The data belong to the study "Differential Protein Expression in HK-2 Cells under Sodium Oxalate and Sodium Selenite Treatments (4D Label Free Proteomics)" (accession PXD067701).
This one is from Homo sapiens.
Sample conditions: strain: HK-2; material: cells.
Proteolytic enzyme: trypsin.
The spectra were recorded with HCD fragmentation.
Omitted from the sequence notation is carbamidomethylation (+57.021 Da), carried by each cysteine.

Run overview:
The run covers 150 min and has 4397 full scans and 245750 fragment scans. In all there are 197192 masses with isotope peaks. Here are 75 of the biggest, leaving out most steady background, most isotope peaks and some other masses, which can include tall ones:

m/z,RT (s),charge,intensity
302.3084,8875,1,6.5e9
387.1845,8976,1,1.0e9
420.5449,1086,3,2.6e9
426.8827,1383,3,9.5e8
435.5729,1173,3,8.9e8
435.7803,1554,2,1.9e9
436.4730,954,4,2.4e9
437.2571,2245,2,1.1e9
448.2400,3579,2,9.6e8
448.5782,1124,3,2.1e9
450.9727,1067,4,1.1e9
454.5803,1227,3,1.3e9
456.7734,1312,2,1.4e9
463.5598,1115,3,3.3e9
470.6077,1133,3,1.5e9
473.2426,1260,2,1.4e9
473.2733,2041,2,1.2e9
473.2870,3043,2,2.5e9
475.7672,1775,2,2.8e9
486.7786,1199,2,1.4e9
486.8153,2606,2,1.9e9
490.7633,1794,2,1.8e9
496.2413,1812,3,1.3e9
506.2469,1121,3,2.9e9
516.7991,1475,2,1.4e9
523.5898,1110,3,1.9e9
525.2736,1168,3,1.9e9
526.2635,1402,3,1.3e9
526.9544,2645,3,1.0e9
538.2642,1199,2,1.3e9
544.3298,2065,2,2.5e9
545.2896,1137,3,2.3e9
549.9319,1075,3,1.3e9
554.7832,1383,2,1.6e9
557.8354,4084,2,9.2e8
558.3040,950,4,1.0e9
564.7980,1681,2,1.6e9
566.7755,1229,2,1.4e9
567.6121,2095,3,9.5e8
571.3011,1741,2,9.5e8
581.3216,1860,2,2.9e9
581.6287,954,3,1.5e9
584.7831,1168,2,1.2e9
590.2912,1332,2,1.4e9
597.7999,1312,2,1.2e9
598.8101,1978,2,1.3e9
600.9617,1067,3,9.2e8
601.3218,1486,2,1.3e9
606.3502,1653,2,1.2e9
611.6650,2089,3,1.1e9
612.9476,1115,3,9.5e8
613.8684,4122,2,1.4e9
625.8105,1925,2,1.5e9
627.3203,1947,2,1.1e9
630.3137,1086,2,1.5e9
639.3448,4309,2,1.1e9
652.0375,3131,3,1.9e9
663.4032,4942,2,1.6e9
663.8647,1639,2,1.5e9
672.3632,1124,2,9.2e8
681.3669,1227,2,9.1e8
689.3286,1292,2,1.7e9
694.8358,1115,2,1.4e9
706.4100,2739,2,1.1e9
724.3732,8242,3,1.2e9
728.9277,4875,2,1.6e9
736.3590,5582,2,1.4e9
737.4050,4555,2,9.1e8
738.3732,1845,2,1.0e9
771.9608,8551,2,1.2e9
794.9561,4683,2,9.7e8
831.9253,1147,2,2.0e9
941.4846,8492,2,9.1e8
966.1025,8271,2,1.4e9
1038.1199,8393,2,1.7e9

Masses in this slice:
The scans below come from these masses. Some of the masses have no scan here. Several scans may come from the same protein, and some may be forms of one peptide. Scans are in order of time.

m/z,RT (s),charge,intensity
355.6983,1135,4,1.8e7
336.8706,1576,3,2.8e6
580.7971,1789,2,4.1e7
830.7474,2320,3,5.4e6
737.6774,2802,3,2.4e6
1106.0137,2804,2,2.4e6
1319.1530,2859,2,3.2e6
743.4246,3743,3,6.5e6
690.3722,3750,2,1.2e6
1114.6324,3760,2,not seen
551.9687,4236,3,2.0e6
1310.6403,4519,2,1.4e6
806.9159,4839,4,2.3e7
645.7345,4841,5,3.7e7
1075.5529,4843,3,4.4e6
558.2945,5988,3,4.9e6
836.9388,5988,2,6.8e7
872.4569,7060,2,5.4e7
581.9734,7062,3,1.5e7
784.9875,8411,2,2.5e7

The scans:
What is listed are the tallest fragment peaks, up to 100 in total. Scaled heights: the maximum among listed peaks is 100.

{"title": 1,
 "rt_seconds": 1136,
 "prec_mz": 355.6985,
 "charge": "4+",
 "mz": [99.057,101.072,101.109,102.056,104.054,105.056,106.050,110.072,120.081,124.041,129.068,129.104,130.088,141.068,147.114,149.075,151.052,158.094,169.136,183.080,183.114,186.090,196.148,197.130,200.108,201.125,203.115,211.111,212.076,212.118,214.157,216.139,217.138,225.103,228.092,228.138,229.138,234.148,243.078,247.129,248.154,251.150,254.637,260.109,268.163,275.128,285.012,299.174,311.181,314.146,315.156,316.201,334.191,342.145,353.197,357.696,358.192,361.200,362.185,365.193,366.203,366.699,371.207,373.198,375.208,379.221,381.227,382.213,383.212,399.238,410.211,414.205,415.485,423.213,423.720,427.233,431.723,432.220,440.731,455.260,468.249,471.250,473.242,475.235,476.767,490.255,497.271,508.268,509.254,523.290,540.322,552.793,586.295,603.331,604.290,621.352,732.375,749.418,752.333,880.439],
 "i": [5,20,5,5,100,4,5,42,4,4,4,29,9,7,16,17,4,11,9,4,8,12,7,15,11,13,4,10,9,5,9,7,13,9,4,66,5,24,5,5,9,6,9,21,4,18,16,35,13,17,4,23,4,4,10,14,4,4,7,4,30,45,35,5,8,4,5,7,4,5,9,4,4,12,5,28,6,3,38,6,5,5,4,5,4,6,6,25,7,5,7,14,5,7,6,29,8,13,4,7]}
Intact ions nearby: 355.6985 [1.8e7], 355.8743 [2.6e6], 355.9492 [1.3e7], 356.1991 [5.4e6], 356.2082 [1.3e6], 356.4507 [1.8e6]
Identified fragments:
ion	m/z
y1	147.114
y2	234.148
y3	371.207
y4	508.268
y4++	254.637
y5	621.352
y5++	311.181
y6	749.418
y6++	375.208
y7	880.439
y7++	440.731
y8++	497.271
b2	228.138
b3	299.174
b4	427.233
b5	540.322
y1-H2O	129.104
y1-NH3	130.088
y2-H2O	216.139
y3-H2O	353.197
y4-H2O	490.255
y5-H2O	603.331
y6-NH3	732.375
y6-H2O++	366.203
y6-NH3++	366.699
y7-H2O++	431.723
y7-NH3++	432.220
y9-NH3++	552.793
b2-NH3	211.111
b4-NH3	410.211
b5-NH3	523.290
a4	399.238
int NA-CO	158.094
int NA	186.090
int LH	251.150
int MQ	260.109
int HH	275.128
imm. Q	101.072
imm. K	101.109
imm. M	104.054
imm. H	110.072
imm. M M+1	105.056
Suggested sequence: INAQIMQLHHSK
Est. probability: 0.99
Alternative assignments: none
From: Superoxide dismutase [Mn], mitochondrial (SOD2, P04179)

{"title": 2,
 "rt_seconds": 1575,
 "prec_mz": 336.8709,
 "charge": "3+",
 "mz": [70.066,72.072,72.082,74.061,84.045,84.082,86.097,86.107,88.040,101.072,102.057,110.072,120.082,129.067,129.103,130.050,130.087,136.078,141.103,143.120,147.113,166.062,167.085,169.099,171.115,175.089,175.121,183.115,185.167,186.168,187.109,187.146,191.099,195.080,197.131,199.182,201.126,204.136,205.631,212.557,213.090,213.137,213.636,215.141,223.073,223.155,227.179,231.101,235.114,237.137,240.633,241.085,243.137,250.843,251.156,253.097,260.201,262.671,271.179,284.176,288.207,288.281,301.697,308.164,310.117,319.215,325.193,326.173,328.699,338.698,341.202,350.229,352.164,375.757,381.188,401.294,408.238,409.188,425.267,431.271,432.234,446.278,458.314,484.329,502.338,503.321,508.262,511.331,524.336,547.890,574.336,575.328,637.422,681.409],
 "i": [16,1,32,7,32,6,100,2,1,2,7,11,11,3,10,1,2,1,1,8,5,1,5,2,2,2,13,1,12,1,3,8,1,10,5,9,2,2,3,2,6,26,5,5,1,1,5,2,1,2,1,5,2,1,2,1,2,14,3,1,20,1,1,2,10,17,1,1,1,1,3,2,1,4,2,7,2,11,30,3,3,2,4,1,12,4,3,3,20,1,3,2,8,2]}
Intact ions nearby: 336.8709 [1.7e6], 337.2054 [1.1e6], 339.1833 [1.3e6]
Identified fragments:
ion	m/z
y1	175.121
y2	288.207
y3	425.267
y3++	213.137
y4	524.336
y4++	262.671
y5	637.422
y5++	319.215
b2	243.137
y2-NH3	271.179
y3-NH3	408.238
y7-H2O++	431.271
a1	102.057
a2	215.141
int VH	237.137
imm. V	72.082
imm. E-H2O	84.045
imm. L/I	86.097
imm. H	110.072
Suggested sequence: EIELVHIR
Est. probability: 0.40
Alternative assignments: EIELVIHR, probability 0.35
The order of two neighbouring residues is in doubt.

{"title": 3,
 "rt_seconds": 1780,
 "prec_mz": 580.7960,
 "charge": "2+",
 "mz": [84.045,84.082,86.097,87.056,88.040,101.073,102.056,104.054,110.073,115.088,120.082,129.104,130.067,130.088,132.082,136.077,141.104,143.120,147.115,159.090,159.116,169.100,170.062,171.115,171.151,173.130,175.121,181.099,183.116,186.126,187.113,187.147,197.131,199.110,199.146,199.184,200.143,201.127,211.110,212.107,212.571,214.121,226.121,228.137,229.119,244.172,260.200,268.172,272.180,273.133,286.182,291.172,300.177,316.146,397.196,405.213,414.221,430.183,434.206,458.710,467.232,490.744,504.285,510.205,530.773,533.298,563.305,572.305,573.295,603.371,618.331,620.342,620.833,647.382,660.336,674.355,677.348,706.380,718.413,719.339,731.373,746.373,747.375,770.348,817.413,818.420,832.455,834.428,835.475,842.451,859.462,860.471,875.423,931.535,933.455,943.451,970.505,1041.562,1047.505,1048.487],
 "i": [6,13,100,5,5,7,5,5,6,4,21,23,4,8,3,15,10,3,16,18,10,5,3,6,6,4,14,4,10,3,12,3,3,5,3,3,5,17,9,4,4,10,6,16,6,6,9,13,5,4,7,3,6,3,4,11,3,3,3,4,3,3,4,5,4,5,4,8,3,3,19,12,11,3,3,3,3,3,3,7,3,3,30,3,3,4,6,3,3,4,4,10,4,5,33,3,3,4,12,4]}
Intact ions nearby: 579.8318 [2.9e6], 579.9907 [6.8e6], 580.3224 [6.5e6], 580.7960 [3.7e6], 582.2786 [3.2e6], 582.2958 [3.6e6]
Identified fragments:
ion	m/z
y1	175.121
y3	405.213
y4	504.285
y5	618.331
y6	747.375
y7	933.455
y7++	467.232
y8	1047.505
b2	228.137
b3	414.221
y7-NH3++	458.710
b2-NH3	211.110
b3-NH3	397.196
a2	200.143
imm. E-H2O	84.045
imm. L/I	86.097
imm. N	87.056
imm. E	102.056
imm. W	159.090
Suggested sequence: INWENVTER
Est. probability: 0.99
Alternative assignments: none
From: Superoxide dismutase [Mn], mitochondrial (SOD2, P04179)

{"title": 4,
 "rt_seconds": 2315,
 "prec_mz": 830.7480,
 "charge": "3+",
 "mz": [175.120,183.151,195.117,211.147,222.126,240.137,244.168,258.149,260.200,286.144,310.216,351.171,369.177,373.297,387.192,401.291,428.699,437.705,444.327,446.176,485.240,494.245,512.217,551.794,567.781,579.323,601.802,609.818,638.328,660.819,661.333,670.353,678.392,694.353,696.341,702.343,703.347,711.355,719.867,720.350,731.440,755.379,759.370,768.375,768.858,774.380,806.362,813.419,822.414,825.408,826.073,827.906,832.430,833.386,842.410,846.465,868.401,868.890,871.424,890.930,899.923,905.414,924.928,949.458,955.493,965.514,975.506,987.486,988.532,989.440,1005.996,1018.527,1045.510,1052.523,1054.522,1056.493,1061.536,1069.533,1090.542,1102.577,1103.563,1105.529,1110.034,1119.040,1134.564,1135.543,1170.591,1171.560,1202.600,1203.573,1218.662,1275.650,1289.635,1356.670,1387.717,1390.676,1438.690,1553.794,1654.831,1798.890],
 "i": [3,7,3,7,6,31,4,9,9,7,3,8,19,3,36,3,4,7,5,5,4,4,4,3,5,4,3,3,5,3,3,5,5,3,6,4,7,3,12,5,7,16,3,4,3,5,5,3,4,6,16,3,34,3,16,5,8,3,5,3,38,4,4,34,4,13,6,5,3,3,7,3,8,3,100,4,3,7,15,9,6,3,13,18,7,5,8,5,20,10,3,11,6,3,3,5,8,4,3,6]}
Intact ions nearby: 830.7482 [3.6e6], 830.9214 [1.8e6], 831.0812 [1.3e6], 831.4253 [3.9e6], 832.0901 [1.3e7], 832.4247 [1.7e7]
Identified fragments:
ion	m/z
y2	244.168
y8	755.379
y9	842.410
y10	955.493
y11	1069.533
y12	1170.591
y13	1356.670
b9++	437.705
b10	987.486
b10++	494.245
b11	1134.564
b11++	567.781
b12++	660.819
b13++	711.355
b14++	768.375
y11-NH3	1052.523
b9-H2O++	428.699
b10-H2O++	485.240
b13-H2O++	702.343
b14-H2O++	759.370
Suggested sequence: NGGGHINHSIFWTNLSPNGGGEPK
Est. probability: 0.90
Alternative assignments: none
From: Superoxide dismutase [Mn], mitochondrial (SOD2, P04179)

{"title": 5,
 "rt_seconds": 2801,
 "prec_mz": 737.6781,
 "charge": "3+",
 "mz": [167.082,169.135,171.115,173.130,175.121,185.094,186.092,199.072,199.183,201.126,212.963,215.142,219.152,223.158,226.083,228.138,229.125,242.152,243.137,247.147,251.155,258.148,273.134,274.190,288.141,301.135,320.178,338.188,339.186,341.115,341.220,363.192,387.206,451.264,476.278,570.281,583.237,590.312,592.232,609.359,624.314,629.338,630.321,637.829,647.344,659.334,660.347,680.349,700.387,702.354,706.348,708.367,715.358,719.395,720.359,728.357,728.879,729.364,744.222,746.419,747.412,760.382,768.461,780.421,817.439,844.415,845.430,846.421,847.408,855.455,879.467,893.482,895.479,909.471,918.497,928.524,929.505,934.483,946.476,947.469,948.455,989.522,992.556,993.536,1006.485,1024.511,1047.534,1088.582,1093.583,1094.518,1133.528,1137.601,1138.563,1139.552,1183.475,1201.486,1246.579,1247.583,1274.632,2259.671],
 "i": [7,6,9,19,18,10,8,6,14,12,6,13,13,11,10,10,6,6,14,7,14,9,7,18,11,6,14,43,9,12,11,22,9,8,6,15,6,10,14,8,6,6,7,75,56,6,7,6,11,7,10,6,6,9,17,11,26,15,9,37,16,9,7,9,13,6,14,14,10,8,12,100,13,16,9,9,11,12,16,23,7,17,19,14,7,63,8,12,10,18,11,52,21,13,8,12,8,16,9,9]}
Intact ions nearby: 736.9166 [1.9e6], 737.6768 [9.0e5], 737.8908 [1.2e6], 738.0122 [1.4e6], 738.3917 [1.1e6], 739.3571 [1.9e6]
Identified fragments:
ion	m/z
y3	363.192
y4	476.278
y5	590.312
y6	647.344
y7	746.419
y8	893.482
y9	992.556
y2-H2O	258.148
y6-H2O	629.338
y6-NH3	630.321
b2-H2O	226.083
b3-H2O	341.115
Suggested sequence: ENDENCGPTTTVFVGNISEK
Est. probability: 0.90
Alternative assignments: none
From: RNA-binding protein 25 (RBM25, P49756)

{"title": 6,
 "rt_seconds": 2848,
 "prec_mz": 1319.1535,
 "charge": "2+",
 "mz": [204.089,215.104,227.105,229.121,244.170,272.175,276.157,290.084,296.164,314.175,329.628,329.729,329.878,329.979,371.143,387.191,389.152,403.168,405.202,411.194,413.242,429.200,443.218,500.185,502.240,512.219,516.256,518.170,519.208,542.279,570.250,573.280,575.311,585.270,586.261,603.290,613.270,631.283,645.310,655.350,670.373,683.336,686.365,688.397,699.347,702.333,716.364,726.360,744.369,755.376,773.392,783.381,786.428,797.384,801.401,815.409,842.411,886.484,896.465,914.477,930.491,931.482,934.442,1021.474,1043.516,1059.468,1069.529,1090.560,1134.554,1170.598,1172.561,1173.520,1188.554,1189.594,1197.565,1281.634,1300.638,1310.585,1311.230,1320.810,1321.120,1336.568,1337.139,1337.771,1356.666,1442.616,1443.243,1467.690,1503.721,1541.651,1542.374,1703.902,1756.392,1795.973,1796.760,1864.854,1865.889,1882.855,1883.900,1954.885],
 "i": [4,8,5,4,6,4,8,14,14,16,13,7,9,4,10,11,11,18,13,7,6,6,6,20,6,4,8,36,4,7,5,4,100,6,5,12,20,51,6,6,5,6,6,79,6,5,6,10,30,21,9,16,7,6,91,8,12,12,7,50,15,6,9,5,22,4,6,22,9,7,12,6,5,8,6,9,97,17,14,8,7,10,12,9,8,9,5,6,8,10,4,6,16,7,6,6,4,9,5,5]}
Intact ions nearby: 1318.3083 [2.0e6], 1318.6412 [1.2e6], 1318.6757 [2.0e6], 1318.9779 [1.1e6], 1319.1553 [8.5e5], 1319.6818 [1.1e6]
Relative to scan 4, the neutral mass is about 147.07 Da heavier. Recurring here: that scan's y2, y8, y9, y11, y12 and y13. Moved by the same mass: scan 4's b10 to 1134.554 (b11 here), b11 to 1281.634 (b12 here).
Identified fragments:
ion	m/z
y2	244.170
y8	755.376
y9	842.411
y11	1069.529
y12	1170.598
y13	1356.666
y14	1503.721
b6	570.250
b7	683.336
b8	797.384
b9	934.442
b10	1021.474
b11	1134.554
b12	1281.634
b13	1467.690
b23++	1197.565
b17-NH3	1865.889
b23-H2O++	1188.554
Suggested sequence: FNGGGHINHSIFWTNLSPNGGGEPK
Est. probability: 0.90
Alternative assignments: none
From: Superoxide dismutase [Mn], mitochondrial (SOD2, P04179)

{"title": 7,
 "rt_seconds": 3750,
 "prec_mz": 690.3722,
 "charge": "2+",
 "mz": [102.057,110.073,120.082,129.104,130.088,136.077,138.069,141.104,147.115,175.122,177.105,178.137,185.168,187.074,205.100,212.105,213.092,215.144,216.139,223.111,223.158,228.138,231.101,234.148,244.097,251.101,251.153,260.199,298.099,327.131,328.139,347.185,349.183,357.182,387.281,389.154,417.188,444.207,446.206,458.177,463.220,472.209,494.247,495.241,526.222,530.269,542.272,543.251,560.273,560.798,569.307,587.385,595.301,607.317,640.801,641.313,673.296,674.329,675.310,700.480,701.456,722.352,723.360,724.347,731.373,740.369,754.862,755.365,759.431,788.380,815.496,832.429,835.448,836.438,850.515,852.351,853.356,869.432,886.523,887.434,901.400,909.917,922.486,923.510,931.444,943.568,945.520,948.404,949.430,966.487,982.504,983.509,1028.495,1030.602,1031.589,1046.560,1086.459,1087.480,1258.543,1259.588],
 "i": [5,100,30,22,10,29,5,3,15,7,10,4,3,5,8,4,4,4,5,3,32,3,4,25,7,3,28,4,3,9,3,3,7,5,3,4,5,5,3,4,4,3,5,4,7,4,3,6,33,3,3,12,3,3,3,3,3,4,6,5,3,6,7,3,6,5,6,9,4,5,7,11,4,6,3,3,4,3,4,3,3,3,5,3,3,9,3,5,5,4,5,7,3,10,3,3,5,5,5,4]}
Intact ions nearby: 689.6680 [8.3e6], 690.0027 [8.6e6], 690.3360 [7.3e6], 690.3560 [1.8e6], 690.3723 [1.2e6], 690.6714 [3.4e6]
Identified fragments:
ion	m/z
y1	175.122
y3	387.281
y5	587.385
y6	700.480
y7	815.496
y9	943.568
y10	1030.602
b2	187.074
a1	102.057
imm. Y	136.077
Suggested sequence: EGYSGADISIIVR
Est. probability: 0.90
Alternative assignments: none
From: Vacuolar protein sorting-associated protein 4A (VPS4A, Q9UN37)

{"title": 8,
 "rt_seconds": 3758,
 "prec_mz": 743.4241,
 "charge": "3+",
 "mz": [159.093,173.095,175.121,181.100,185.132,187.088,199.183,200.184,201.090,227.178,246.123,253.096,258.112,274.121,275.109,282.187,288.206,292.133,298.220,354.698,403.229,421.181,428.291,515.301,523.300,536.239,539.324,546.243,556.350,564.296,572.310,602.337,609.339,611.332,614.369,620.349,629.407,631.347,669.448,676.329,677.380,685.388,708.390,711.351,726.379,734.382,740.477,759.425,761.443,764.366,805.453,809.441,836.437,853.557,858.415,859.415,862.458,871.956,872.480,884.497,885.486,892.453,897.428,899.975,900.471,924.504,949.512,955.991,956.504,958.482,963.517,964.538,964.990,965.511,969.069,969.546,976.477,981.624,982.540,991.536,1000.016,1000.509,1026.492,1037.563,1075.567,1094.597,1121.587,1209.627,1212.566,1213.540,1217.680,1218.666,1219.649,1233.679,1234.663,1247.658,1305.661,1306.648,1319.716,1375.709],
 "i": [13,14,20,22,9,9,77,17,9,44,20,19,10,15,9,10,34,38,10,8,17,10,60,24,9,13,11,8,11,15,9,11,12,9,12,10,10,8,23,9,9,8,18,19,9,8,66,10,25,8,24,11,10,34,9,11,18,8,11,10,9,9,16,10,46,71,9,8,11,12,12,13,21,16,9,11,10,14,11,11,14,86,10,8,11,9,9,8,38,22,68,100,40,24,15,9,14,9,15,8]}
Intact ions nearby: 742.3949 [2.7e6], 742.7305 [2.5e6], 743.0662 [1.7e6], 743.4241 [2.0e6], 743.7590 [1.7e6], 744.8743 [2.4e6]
Identified fragments:
ion	m/z
y4	428.291
y5	556.350
y6	669.448
y7	740.477
y8	853.557
y9	981.624
y19++	969.069
b2	292.133
b3	421.181
b6	676.329
b9	976.477
b10	1075.567
b12	1247.658
b13	1375.709
b18++	949.512
y5-NH3	539.324
b2-H2O	274.121
b2-NH3	275.109
b9-H2O	958.482
a12	1219.649
Suggested sequence: YQEALAKGDVTAQIALQPALK
Est. probability: 0.90
Alternative assignments: none
From: Superoxide dismutase [Mn], mitochondrial (SOD2, P04179)

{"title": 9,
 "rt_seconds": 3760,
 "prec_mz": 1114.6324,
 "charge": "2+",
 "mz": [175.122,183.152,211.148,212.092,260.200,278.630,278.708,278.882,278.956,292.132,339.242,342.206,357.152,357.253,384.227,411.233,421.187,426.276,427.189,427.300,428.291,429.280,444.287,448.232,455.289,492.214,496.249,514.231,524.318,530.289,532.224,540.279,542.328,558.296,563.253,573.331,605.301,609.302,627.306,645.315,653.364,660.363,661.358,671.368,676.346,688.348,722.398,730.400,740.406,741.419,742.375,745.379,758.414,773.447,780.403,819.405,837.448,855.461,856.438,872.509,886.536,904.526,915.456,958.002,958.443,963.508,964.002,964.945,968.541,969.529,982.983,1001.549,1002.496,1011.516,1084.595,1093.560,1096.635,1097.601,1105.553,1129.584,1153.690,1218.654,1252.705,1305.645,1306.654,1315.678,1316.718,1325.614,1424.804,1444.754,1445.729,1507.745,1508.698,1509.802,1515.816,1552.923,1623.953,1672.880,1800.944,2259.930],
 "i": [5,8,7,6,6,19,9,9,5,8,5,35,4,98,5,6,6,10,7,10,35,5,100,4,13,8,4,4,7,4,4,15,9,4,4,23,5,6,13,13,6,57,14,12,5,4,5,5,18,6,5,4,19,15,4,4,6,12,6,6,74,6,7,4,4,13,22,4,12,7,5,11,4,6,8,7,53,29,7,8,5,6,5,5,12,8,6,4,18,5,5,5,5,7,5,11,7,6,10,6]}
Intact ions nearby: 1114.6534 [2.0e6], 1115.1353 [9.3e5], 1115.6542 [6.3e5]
Identified fragments:
ion	m/z
y2	260.200
y4	428.291
y11	1153.690
y14	1424.804
y15	1552.923
y16	1623.953
y18++	904.526
b2	292.132
b4	492.214
b5	605.301
b13++	688.348
b15++	780.403
b16	1672.880
b17	1800.944
Suggested sequence: YQEALAKGDVTAQIALQPALK
Est. probability: 0.85
Alternative assignments: none
From: Superoxide dismutase [Mn], mitochondrial (SOD2, P04179)

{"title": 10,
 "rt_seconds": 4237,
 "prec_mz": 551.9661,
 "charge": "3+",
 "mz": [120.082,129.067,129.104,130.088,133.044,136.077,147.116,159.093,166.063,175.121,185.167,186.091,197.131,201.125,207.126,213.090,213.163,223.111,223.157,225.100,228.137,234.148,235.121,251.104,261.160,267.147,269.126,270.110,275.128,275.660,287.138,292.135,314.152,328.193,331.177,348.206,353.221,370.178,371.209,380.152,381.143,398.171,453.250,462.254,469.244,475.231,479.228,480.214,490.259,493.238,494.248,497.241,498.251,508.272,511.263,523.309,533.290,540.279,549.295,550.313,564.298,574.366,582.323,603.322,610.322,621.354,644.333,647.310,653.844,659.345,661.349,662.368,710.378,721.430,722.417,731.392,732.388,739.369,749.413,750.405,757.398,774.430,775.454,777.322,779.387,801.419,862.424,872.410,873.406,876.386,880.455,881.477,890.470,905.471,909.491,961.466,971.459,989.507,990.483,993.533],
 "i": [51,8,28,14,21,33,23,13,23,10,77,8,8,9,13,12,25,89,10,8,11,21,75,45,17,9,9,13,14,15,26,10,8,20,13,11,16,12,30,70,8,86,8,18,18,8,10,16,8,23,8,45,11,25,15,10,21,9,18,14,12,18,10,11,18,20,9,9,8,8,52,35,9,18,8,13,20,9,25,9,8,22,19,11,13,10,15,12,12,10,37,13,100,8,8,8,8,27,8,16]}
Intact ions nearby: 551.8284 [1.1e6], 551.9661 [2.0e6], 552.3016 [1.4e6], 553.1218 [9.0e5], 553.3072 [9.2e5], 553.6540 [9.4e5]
Relative to scan 1, the neutral mass is about 234.11 Da heavier. The peaks in common include that scan's y1, y2, y3, y4, y5, y6 and y7. Moved by the same mass: that scan's b2 to 462.254 (b4 here), b3 to 533.290 (b5 here), b4 to 661.349 (b6 here), b5 to 774.430 (b7 here).
Identified fragments:
ion	m/z
y1	147.116
y2	234.148
y3	371.209
y4	508.272
y5	621.354
y6	749.413
y7	880.455
y8	993.533
y11++	653.844
y12++	710.378
b2	235.121
b3	348.206
b4	462.254
b5	533.290
b5++	267.147
b6	661.349
b6++	331.177
b7	774.430
b8	905.471
b8++	453.250
y1-H2O	129.104
y1-NH3	130.088
y4-H2O	490.259
y6-H2O	731.392
y6-NH3	732.388
b4-NH3++	223.111
b6-NH3	644.333
b7-NH3	757.398
a2	207.126
Suggested sequence: PHINAQIMQLHHSK
Est. probability: 0.99
Alternative assignments: none
From: Superoxide dismutase [Mn], mitochondrial (SOD2, P04179)

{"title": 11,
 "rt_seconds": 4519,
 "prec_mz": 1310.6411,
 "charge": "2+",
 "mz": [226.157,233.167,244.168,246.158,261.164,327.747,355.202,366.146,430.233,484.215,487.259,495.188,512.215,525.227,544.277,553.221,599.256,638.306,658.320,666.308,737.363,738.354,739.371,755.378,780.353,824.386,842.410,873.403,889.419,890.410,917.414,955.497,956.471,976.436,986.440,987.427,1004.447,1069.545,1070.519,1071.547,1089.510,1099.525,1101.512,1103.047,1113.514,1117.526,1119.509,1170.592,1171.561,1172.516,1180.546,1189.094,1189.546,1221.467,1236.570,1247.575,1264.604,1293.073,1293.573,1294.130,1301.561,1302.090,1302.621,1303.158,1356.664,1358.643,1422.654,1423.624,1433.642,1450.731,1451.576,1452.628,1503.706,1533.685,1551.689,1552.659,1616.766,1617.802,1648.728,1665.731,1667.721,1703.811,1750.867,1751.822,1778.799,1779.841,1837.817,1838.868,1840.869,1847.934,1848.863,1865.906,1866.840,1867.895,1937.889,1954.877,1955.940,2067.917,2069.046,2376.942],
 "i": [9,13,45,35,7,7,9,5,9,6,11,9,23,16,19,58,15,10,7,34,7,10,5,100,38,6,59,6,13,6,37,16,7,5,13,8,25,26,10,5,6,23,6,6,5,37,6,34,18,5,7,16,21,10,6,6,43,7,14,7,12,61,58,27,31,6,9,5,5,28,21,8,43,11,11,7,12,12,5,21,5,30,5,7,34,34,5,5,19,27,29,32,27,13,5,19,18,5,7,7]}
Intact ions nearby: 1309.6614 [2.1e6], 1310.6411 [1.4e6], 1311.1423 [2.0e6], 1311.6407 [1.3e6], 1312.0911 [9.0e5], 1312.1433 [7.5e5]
Against scan 6, this peptide measures about 17.02 Da lighter. Recurring here: that scan's y2, y8, y9, y11, y12 and y13. Moved by the same mass: scan 6's b6 to 553.221, b7 to 666.308, b8 to 780.353, b9 to 917.414, b10 to 1004.447.
Identified fragments:
ion	m/z
y2	244.168
y4	430.233
y5	487.259
y6	544.277
y7	658.320
y8	755.378
y9	842.410
y10	955.497
y11	1069.545
y12	1170.592
y13	1356.664
y20++	1103.047
b6	553.221
b7	666.308
b8	780.353
b9	917.414
b10	1004.447
b11	1117.526
b12	1264.604
b17	1865.906
y2-H2O	226.157
y3-H2O	355.202
y8-H2O	737.363
y8-NH3	738.354
y9-H2O	824.386
b10-H2O	986.440
b10-NH3	987.427
b11-H2O	1099.525
b12-NH3	1247.575
b13-NH3	1433.642
b15-NH3	1648.728
b17-NH3	1848.863
b23-NH3++	1180.546
a6	525.227
a9	889.419
int IF-CO	233.167
int IF	261.164
int PNGGGE	512.215
Suggested sequence: FN(-nh3)GGGHINHSIFWTNLSPNGGGEPK
Est. probability: 0.70
Alternative assignments: none
From: Superoxide dismutase [Mn], mitochondrial (SOD2, P04179), if the peptide is right

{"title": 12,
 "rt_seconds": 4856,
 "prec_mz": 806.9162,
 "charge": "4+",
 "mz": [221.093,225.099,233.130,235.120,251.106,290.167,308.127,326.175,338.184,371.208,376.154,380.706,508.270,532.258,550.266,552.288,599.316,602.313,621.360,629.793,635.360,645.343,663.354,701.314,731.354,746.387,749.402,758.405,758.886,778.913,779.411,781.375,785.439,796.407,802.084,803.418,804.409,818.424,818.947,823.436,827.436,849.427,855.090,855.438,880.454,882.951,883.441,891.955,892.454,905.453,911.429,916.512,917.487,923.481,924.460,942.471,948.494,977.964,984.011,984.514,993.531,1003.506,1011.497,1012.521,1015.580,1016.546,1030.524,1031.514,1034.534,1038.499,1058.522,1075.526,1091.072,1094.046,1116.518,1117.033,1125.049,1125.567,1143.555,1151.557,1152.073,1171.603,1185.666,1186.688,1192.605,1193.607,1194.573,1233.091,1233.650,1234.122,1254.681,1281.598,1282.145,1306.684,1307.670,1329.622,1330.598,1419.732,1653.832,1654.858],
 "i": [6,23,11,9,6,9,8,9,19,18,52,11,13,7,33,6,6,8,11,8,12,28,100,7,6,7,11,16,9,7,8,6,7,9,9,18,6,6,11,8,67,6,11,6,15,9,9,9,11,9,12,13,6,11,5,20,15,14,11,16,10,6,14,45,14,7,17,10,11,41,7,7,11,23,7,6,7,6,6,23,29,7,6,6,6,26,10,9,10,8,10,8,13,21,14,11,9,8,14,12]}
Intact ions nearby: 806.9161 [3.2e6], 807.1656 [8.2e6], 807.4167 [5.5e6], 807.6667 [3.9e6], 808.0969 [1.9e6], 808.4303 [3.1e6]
Against scan 10, the neutral mass is about 1570.76 Da heavier. The peaks in common include that scan's y3, y4, y6, y7 and y8.
Identified fragments:
ion	m/z
y3	371.208
y4	508.270
y6	749.402
y7	880.454
y8	993.531
y10	1192.605
y11	1306.684
y12	1419.732
y13++	778.913
y14	1653.832
y14++	827.436
y15++	891.955
y16++	948.494
y17++	984.011
y18++	1012.521
y19++	1094.046
y20++	1151.557
y21++	1233.091
y23+++	892.454
b2	225.099
b3	338.184
b5	550.266
b6	663.354
b7++	380.706
b9	1038.499
b11++	629.793
b12	1329.622
b20++	1116.518
y9-H2O++	552.288
y14-H2O++	818.424
y15-H2O++	882.951
y15-NH3++	883.441
y18-H2O++	1003.506
b5-H2O	532.258
b6-H2O	645.343
b8-H2O	905.453
int YG	221.093
int PH	235.120
int PDLPYD	701.314
y13++ M+1	779.411
y17++ M+1	984.514
Suggested sequence: HSLPDLPYDYGALEPHINAQIMQLHHSK
Est. probability: 0.99
Alternative assignments: none
From: Superoxide dismutase [Mn], mitochondrial (SOD2, P04179)

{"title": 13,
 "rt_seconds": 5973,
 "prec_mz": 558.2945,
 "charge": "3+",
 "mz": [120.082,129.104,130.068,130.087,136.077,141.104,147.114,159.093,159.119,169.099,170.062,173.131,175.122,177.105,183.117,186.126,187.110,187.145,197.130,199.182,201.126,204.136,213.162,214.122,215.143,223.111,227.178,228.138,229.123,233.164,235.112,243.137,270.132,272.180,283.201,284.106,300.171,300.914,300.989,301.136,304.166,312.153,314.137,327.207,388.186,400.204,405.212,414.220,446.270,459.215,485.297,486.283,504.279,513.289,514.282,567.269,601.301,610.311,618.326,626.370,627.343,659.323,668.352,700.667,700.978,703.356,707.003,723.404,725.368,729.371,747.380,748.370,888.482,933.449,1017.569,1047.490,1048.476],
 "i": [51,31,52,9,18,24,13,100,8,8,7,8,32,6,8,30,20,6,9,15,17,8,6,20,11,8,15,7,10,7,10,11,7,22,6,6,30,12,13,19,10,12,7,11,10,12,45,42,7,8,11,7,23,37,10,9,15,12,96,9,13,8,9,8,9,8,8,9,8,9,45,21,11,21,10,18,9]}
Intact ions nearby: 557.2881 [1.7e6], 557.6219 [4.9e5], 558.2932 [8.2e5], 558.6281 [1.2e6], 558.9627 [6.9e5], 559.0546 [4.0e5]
Against scan 3, the neutral mass is about 512.28 Da heavier. Recurring here: that scan's y1, y3, y4, y5, y6, y7 and y8.
Identified fragments:
ion	m/z
y1	175.122
y2	304.166
y3	405.212
y4	504.279
y5	618.326
y6	747.380
y7	933.449
y8	1047.490
b2	300.171
b3	414.220
b4	513.289
b5	626.370
y3-NH3	388.186
y5-NH3	601.301
y6-H2O	729.371
a2	272.180
int NVI	327.207
int WNV	400.204
imm. W	159.093
Suggested sequence: IWNVINWENVTER
Est. probability: 0.99
Alternative assignments: none
From: Superoxide dismutase [Mn], mitochondrial (SOD2, P04179)

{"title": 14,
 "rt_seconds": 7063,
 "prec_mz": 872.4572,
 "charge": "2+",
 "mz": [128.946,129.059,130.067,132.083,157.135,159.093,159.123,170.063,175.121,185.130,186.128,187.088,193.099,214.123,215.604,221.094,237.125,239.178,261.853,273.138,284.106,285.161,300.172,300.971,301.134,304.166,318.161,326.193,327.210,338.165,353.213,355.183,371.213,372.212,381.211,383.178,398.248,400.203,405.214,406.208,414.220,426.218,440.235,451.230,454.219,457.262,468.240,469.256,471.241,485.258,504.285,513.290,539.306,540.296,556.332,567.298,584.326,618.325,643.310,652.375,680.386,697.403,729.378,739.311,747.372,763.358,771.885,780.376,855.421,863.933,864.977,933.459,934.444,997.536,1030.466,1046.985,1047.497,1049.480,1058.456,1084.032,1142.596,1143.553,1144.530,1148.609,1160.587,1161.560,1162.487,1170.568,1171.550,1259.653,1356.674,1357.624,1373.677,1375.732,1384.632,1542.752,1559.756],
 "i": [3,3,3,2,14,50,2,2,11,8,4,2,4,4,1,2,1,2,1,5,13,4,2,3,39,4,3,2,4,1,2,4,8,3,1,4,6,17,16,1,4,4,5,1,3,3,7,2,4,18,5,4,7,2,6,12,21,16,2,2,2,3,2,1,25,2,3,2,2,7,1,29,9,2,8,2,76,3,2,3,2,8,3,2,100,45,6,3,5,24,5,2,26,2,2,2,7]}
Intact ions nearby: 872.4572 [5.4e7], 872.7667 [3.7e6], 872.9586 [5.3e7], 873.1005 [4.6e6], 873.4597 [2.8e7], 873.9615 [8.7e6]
Compared with scan 13, the neutral mass is about 71.04 Da heavier. Shared peaks include scan 13's y1, y2, y3, y4, y5, y6, y7 and y8. Moved by the same mass: that scan's b2 to 371.213 (b3 here), b3 to 485.258 (b4 here), b4 to 584.326 (b5 here), b5 to 697.403 (b6 here).
Identified fragments:
ion	m/z
y1	175.121
y2	304.166
y3	405.214
y4	504.285
y5	618.325
y6	747.372
y7	933.459
y8	1047.497
y9	1160.587
y10	1259.653
b2	185.130
b3	371.213
b4	485.258
b5	584.326
b6	697.403
b8	997.536
y8-NH3	1030.466
y9-NH3	1143.553
y11-NH3	1356.674
y12-NH3	1542.752
y12-NH3++	771.885
b5-NH3	567.298
b6-NH3	680.386
a2	157.135
a4	457.262
a5	556.332
precursor-NH3++	863.933
int NV-CO	186.128
int NV	214.123
int WN-CO	273.138
int IW	300.172
int WN	301.134
int WNV	400.203
int IWN	414.220
int IWNV	513.290
imm. W	159.093
Suggested sequence: AIWNVINWENVTER
Est. probability: 0.99
Alternative assignments: none
From: Superoxide dismutase [Mn], mitochondrial (SOD2, P04179)

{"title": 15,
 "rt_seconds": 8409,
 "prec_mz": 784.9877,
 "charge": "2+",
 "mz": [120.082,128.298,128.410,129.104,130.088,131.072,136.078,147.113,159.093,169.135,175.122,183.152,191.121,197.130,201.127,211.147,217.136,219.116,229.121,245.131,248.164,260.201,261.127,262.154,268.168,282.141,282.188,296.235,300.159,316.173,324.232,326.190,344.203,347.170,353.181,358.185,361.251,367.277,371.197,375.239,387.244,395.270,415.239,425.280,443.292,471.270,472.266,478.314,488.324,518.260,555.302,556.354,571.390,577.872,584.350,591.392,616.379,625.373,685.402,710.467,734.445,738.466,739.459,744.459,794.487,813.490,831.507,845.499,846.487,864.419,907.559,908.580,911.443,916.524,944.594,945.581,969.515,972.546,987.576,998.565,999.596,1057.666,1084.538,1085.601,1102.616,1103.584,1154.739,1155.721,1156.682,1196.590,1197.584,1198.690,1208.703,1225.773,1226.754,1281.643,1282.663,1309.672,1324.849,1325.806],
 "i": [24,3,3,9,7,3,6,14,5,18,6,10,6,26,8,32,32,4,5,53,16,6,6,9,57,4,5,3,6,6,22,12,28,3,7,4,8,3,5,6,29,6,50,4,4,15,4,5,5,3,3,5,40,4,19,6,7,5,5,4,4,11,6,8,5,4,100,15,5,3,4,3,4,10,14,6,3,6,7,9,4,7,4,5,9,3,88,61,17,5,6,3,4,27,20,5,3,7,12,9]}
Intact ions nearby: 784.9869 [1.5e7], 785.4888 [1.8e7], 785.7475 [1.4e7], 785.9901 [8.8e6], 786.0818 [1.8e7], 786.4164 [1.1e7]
Identified fragments:
ion	m/z
y1	147.113
y2	248.164
y3	361.251
y5	571.390
y6	734.445
y7	831.507
y8	944.594
y9	1057.666
y10	1154.739
y10++	577.872
y11	1225.773
y12	1324.849
b2	245.131
b3	344.203
b4	415.239
b6	625.373
b7	738.466
b9	998.565
b11	1208.703
y1-H2O	129.104
y1-NH3	130.088
y7-H2O	813.490
b3-H2O	326.190
a2	217.136
a4	387.244
a7	710.467
int PV-CO	169.135
int PL-CO	183.152
int PV	197.130
int PL	211.147
int PY	261.127
int PVA	268.168
int PLI	324.232
int APLI	395.270
int PLIT	425.280
int IPYP	471.270
int PLIPY	584.350
int PVAPLI	591.392
int PYPLIT	685.402
imm. F	120.082
imm. Y	136.078
Suggested sequence: FPVAPLIPYPLITK
Est. probability: 0.99
Alternative assignments: none
From: RNA-binding protein 25 (RBM25, P49756)

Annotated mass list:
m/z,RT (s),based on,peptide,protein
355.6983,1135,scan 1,INAQIMQLHHSK,SOD2
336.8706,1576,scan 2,EIELVHIR (only a guess),-
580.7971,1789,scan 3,INWENVTER,SOD2
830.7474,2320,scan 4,NGGGHINHSIFWTNLSPNGGGEPK,SOD2
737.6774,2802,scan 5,ENDENCGPTTTVFVGNISEK,RBM25
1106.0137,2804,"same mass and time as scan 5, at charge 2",ENDENCGPTTTVFVGNISEK,RBM25
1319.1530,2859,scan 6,FNGGGHINHSIFWTNLSPNGGGEPK,SOD2
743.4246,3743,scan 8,YQEALAKGDVTAQIALQPALK,SOD2
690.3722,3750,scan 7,EGYSGADISIIVR,VPS4A
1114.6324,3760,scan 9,YQEALAKGDVTAQIALQPALK,SOD2
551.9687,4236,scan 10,PHINAQIMQLHHSK,SOD2
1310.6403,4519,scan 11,FN(-nh3)GGGHINHSIFWTNLSPNGGGEPK (uncertain),"SOD2, if the peptide is right"
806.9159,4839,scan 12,HSLPDLPYDYGALEPHINAQIMQLHHSK,SOD2
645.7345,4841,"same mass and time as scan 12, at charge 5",HSLPDLPYDYGALEPHINAQIMQLHHSK,SOD2
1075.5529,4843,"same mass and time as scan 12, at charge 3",HSLPDLPYDYGALEPHINAQIMQLHHSK,SOD2
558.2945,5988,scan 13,IWNVINWENVTER,SOD2
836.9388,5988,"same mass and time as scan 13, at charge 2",IWNVINWENVTER,SOD2
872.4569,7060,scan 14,AIWNVINWENVTER,SOD2
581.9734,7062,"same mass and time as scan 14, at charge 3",AIWNVINWENVTER,SOD2
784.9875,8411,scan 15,FPVAPLIPYPLITK,RBM25

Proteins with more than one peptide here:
- Scans 1, 3, 4, 6, 8, 9, 10, 12, 13 and 14: 9 peptides of Superoxide dismutase [Mn], mitochondrial (SOD2, P04179). These scans cover residues 26-53, 69-114 and 203-216 of its 222 residues. Scan 11 may belong here too.
- Scans 5 and 15: 2 peptides of RNA-binding protein 25 (RBM25, P49756). These scans cover residues 78-97 and 248-261 of its 843 residues.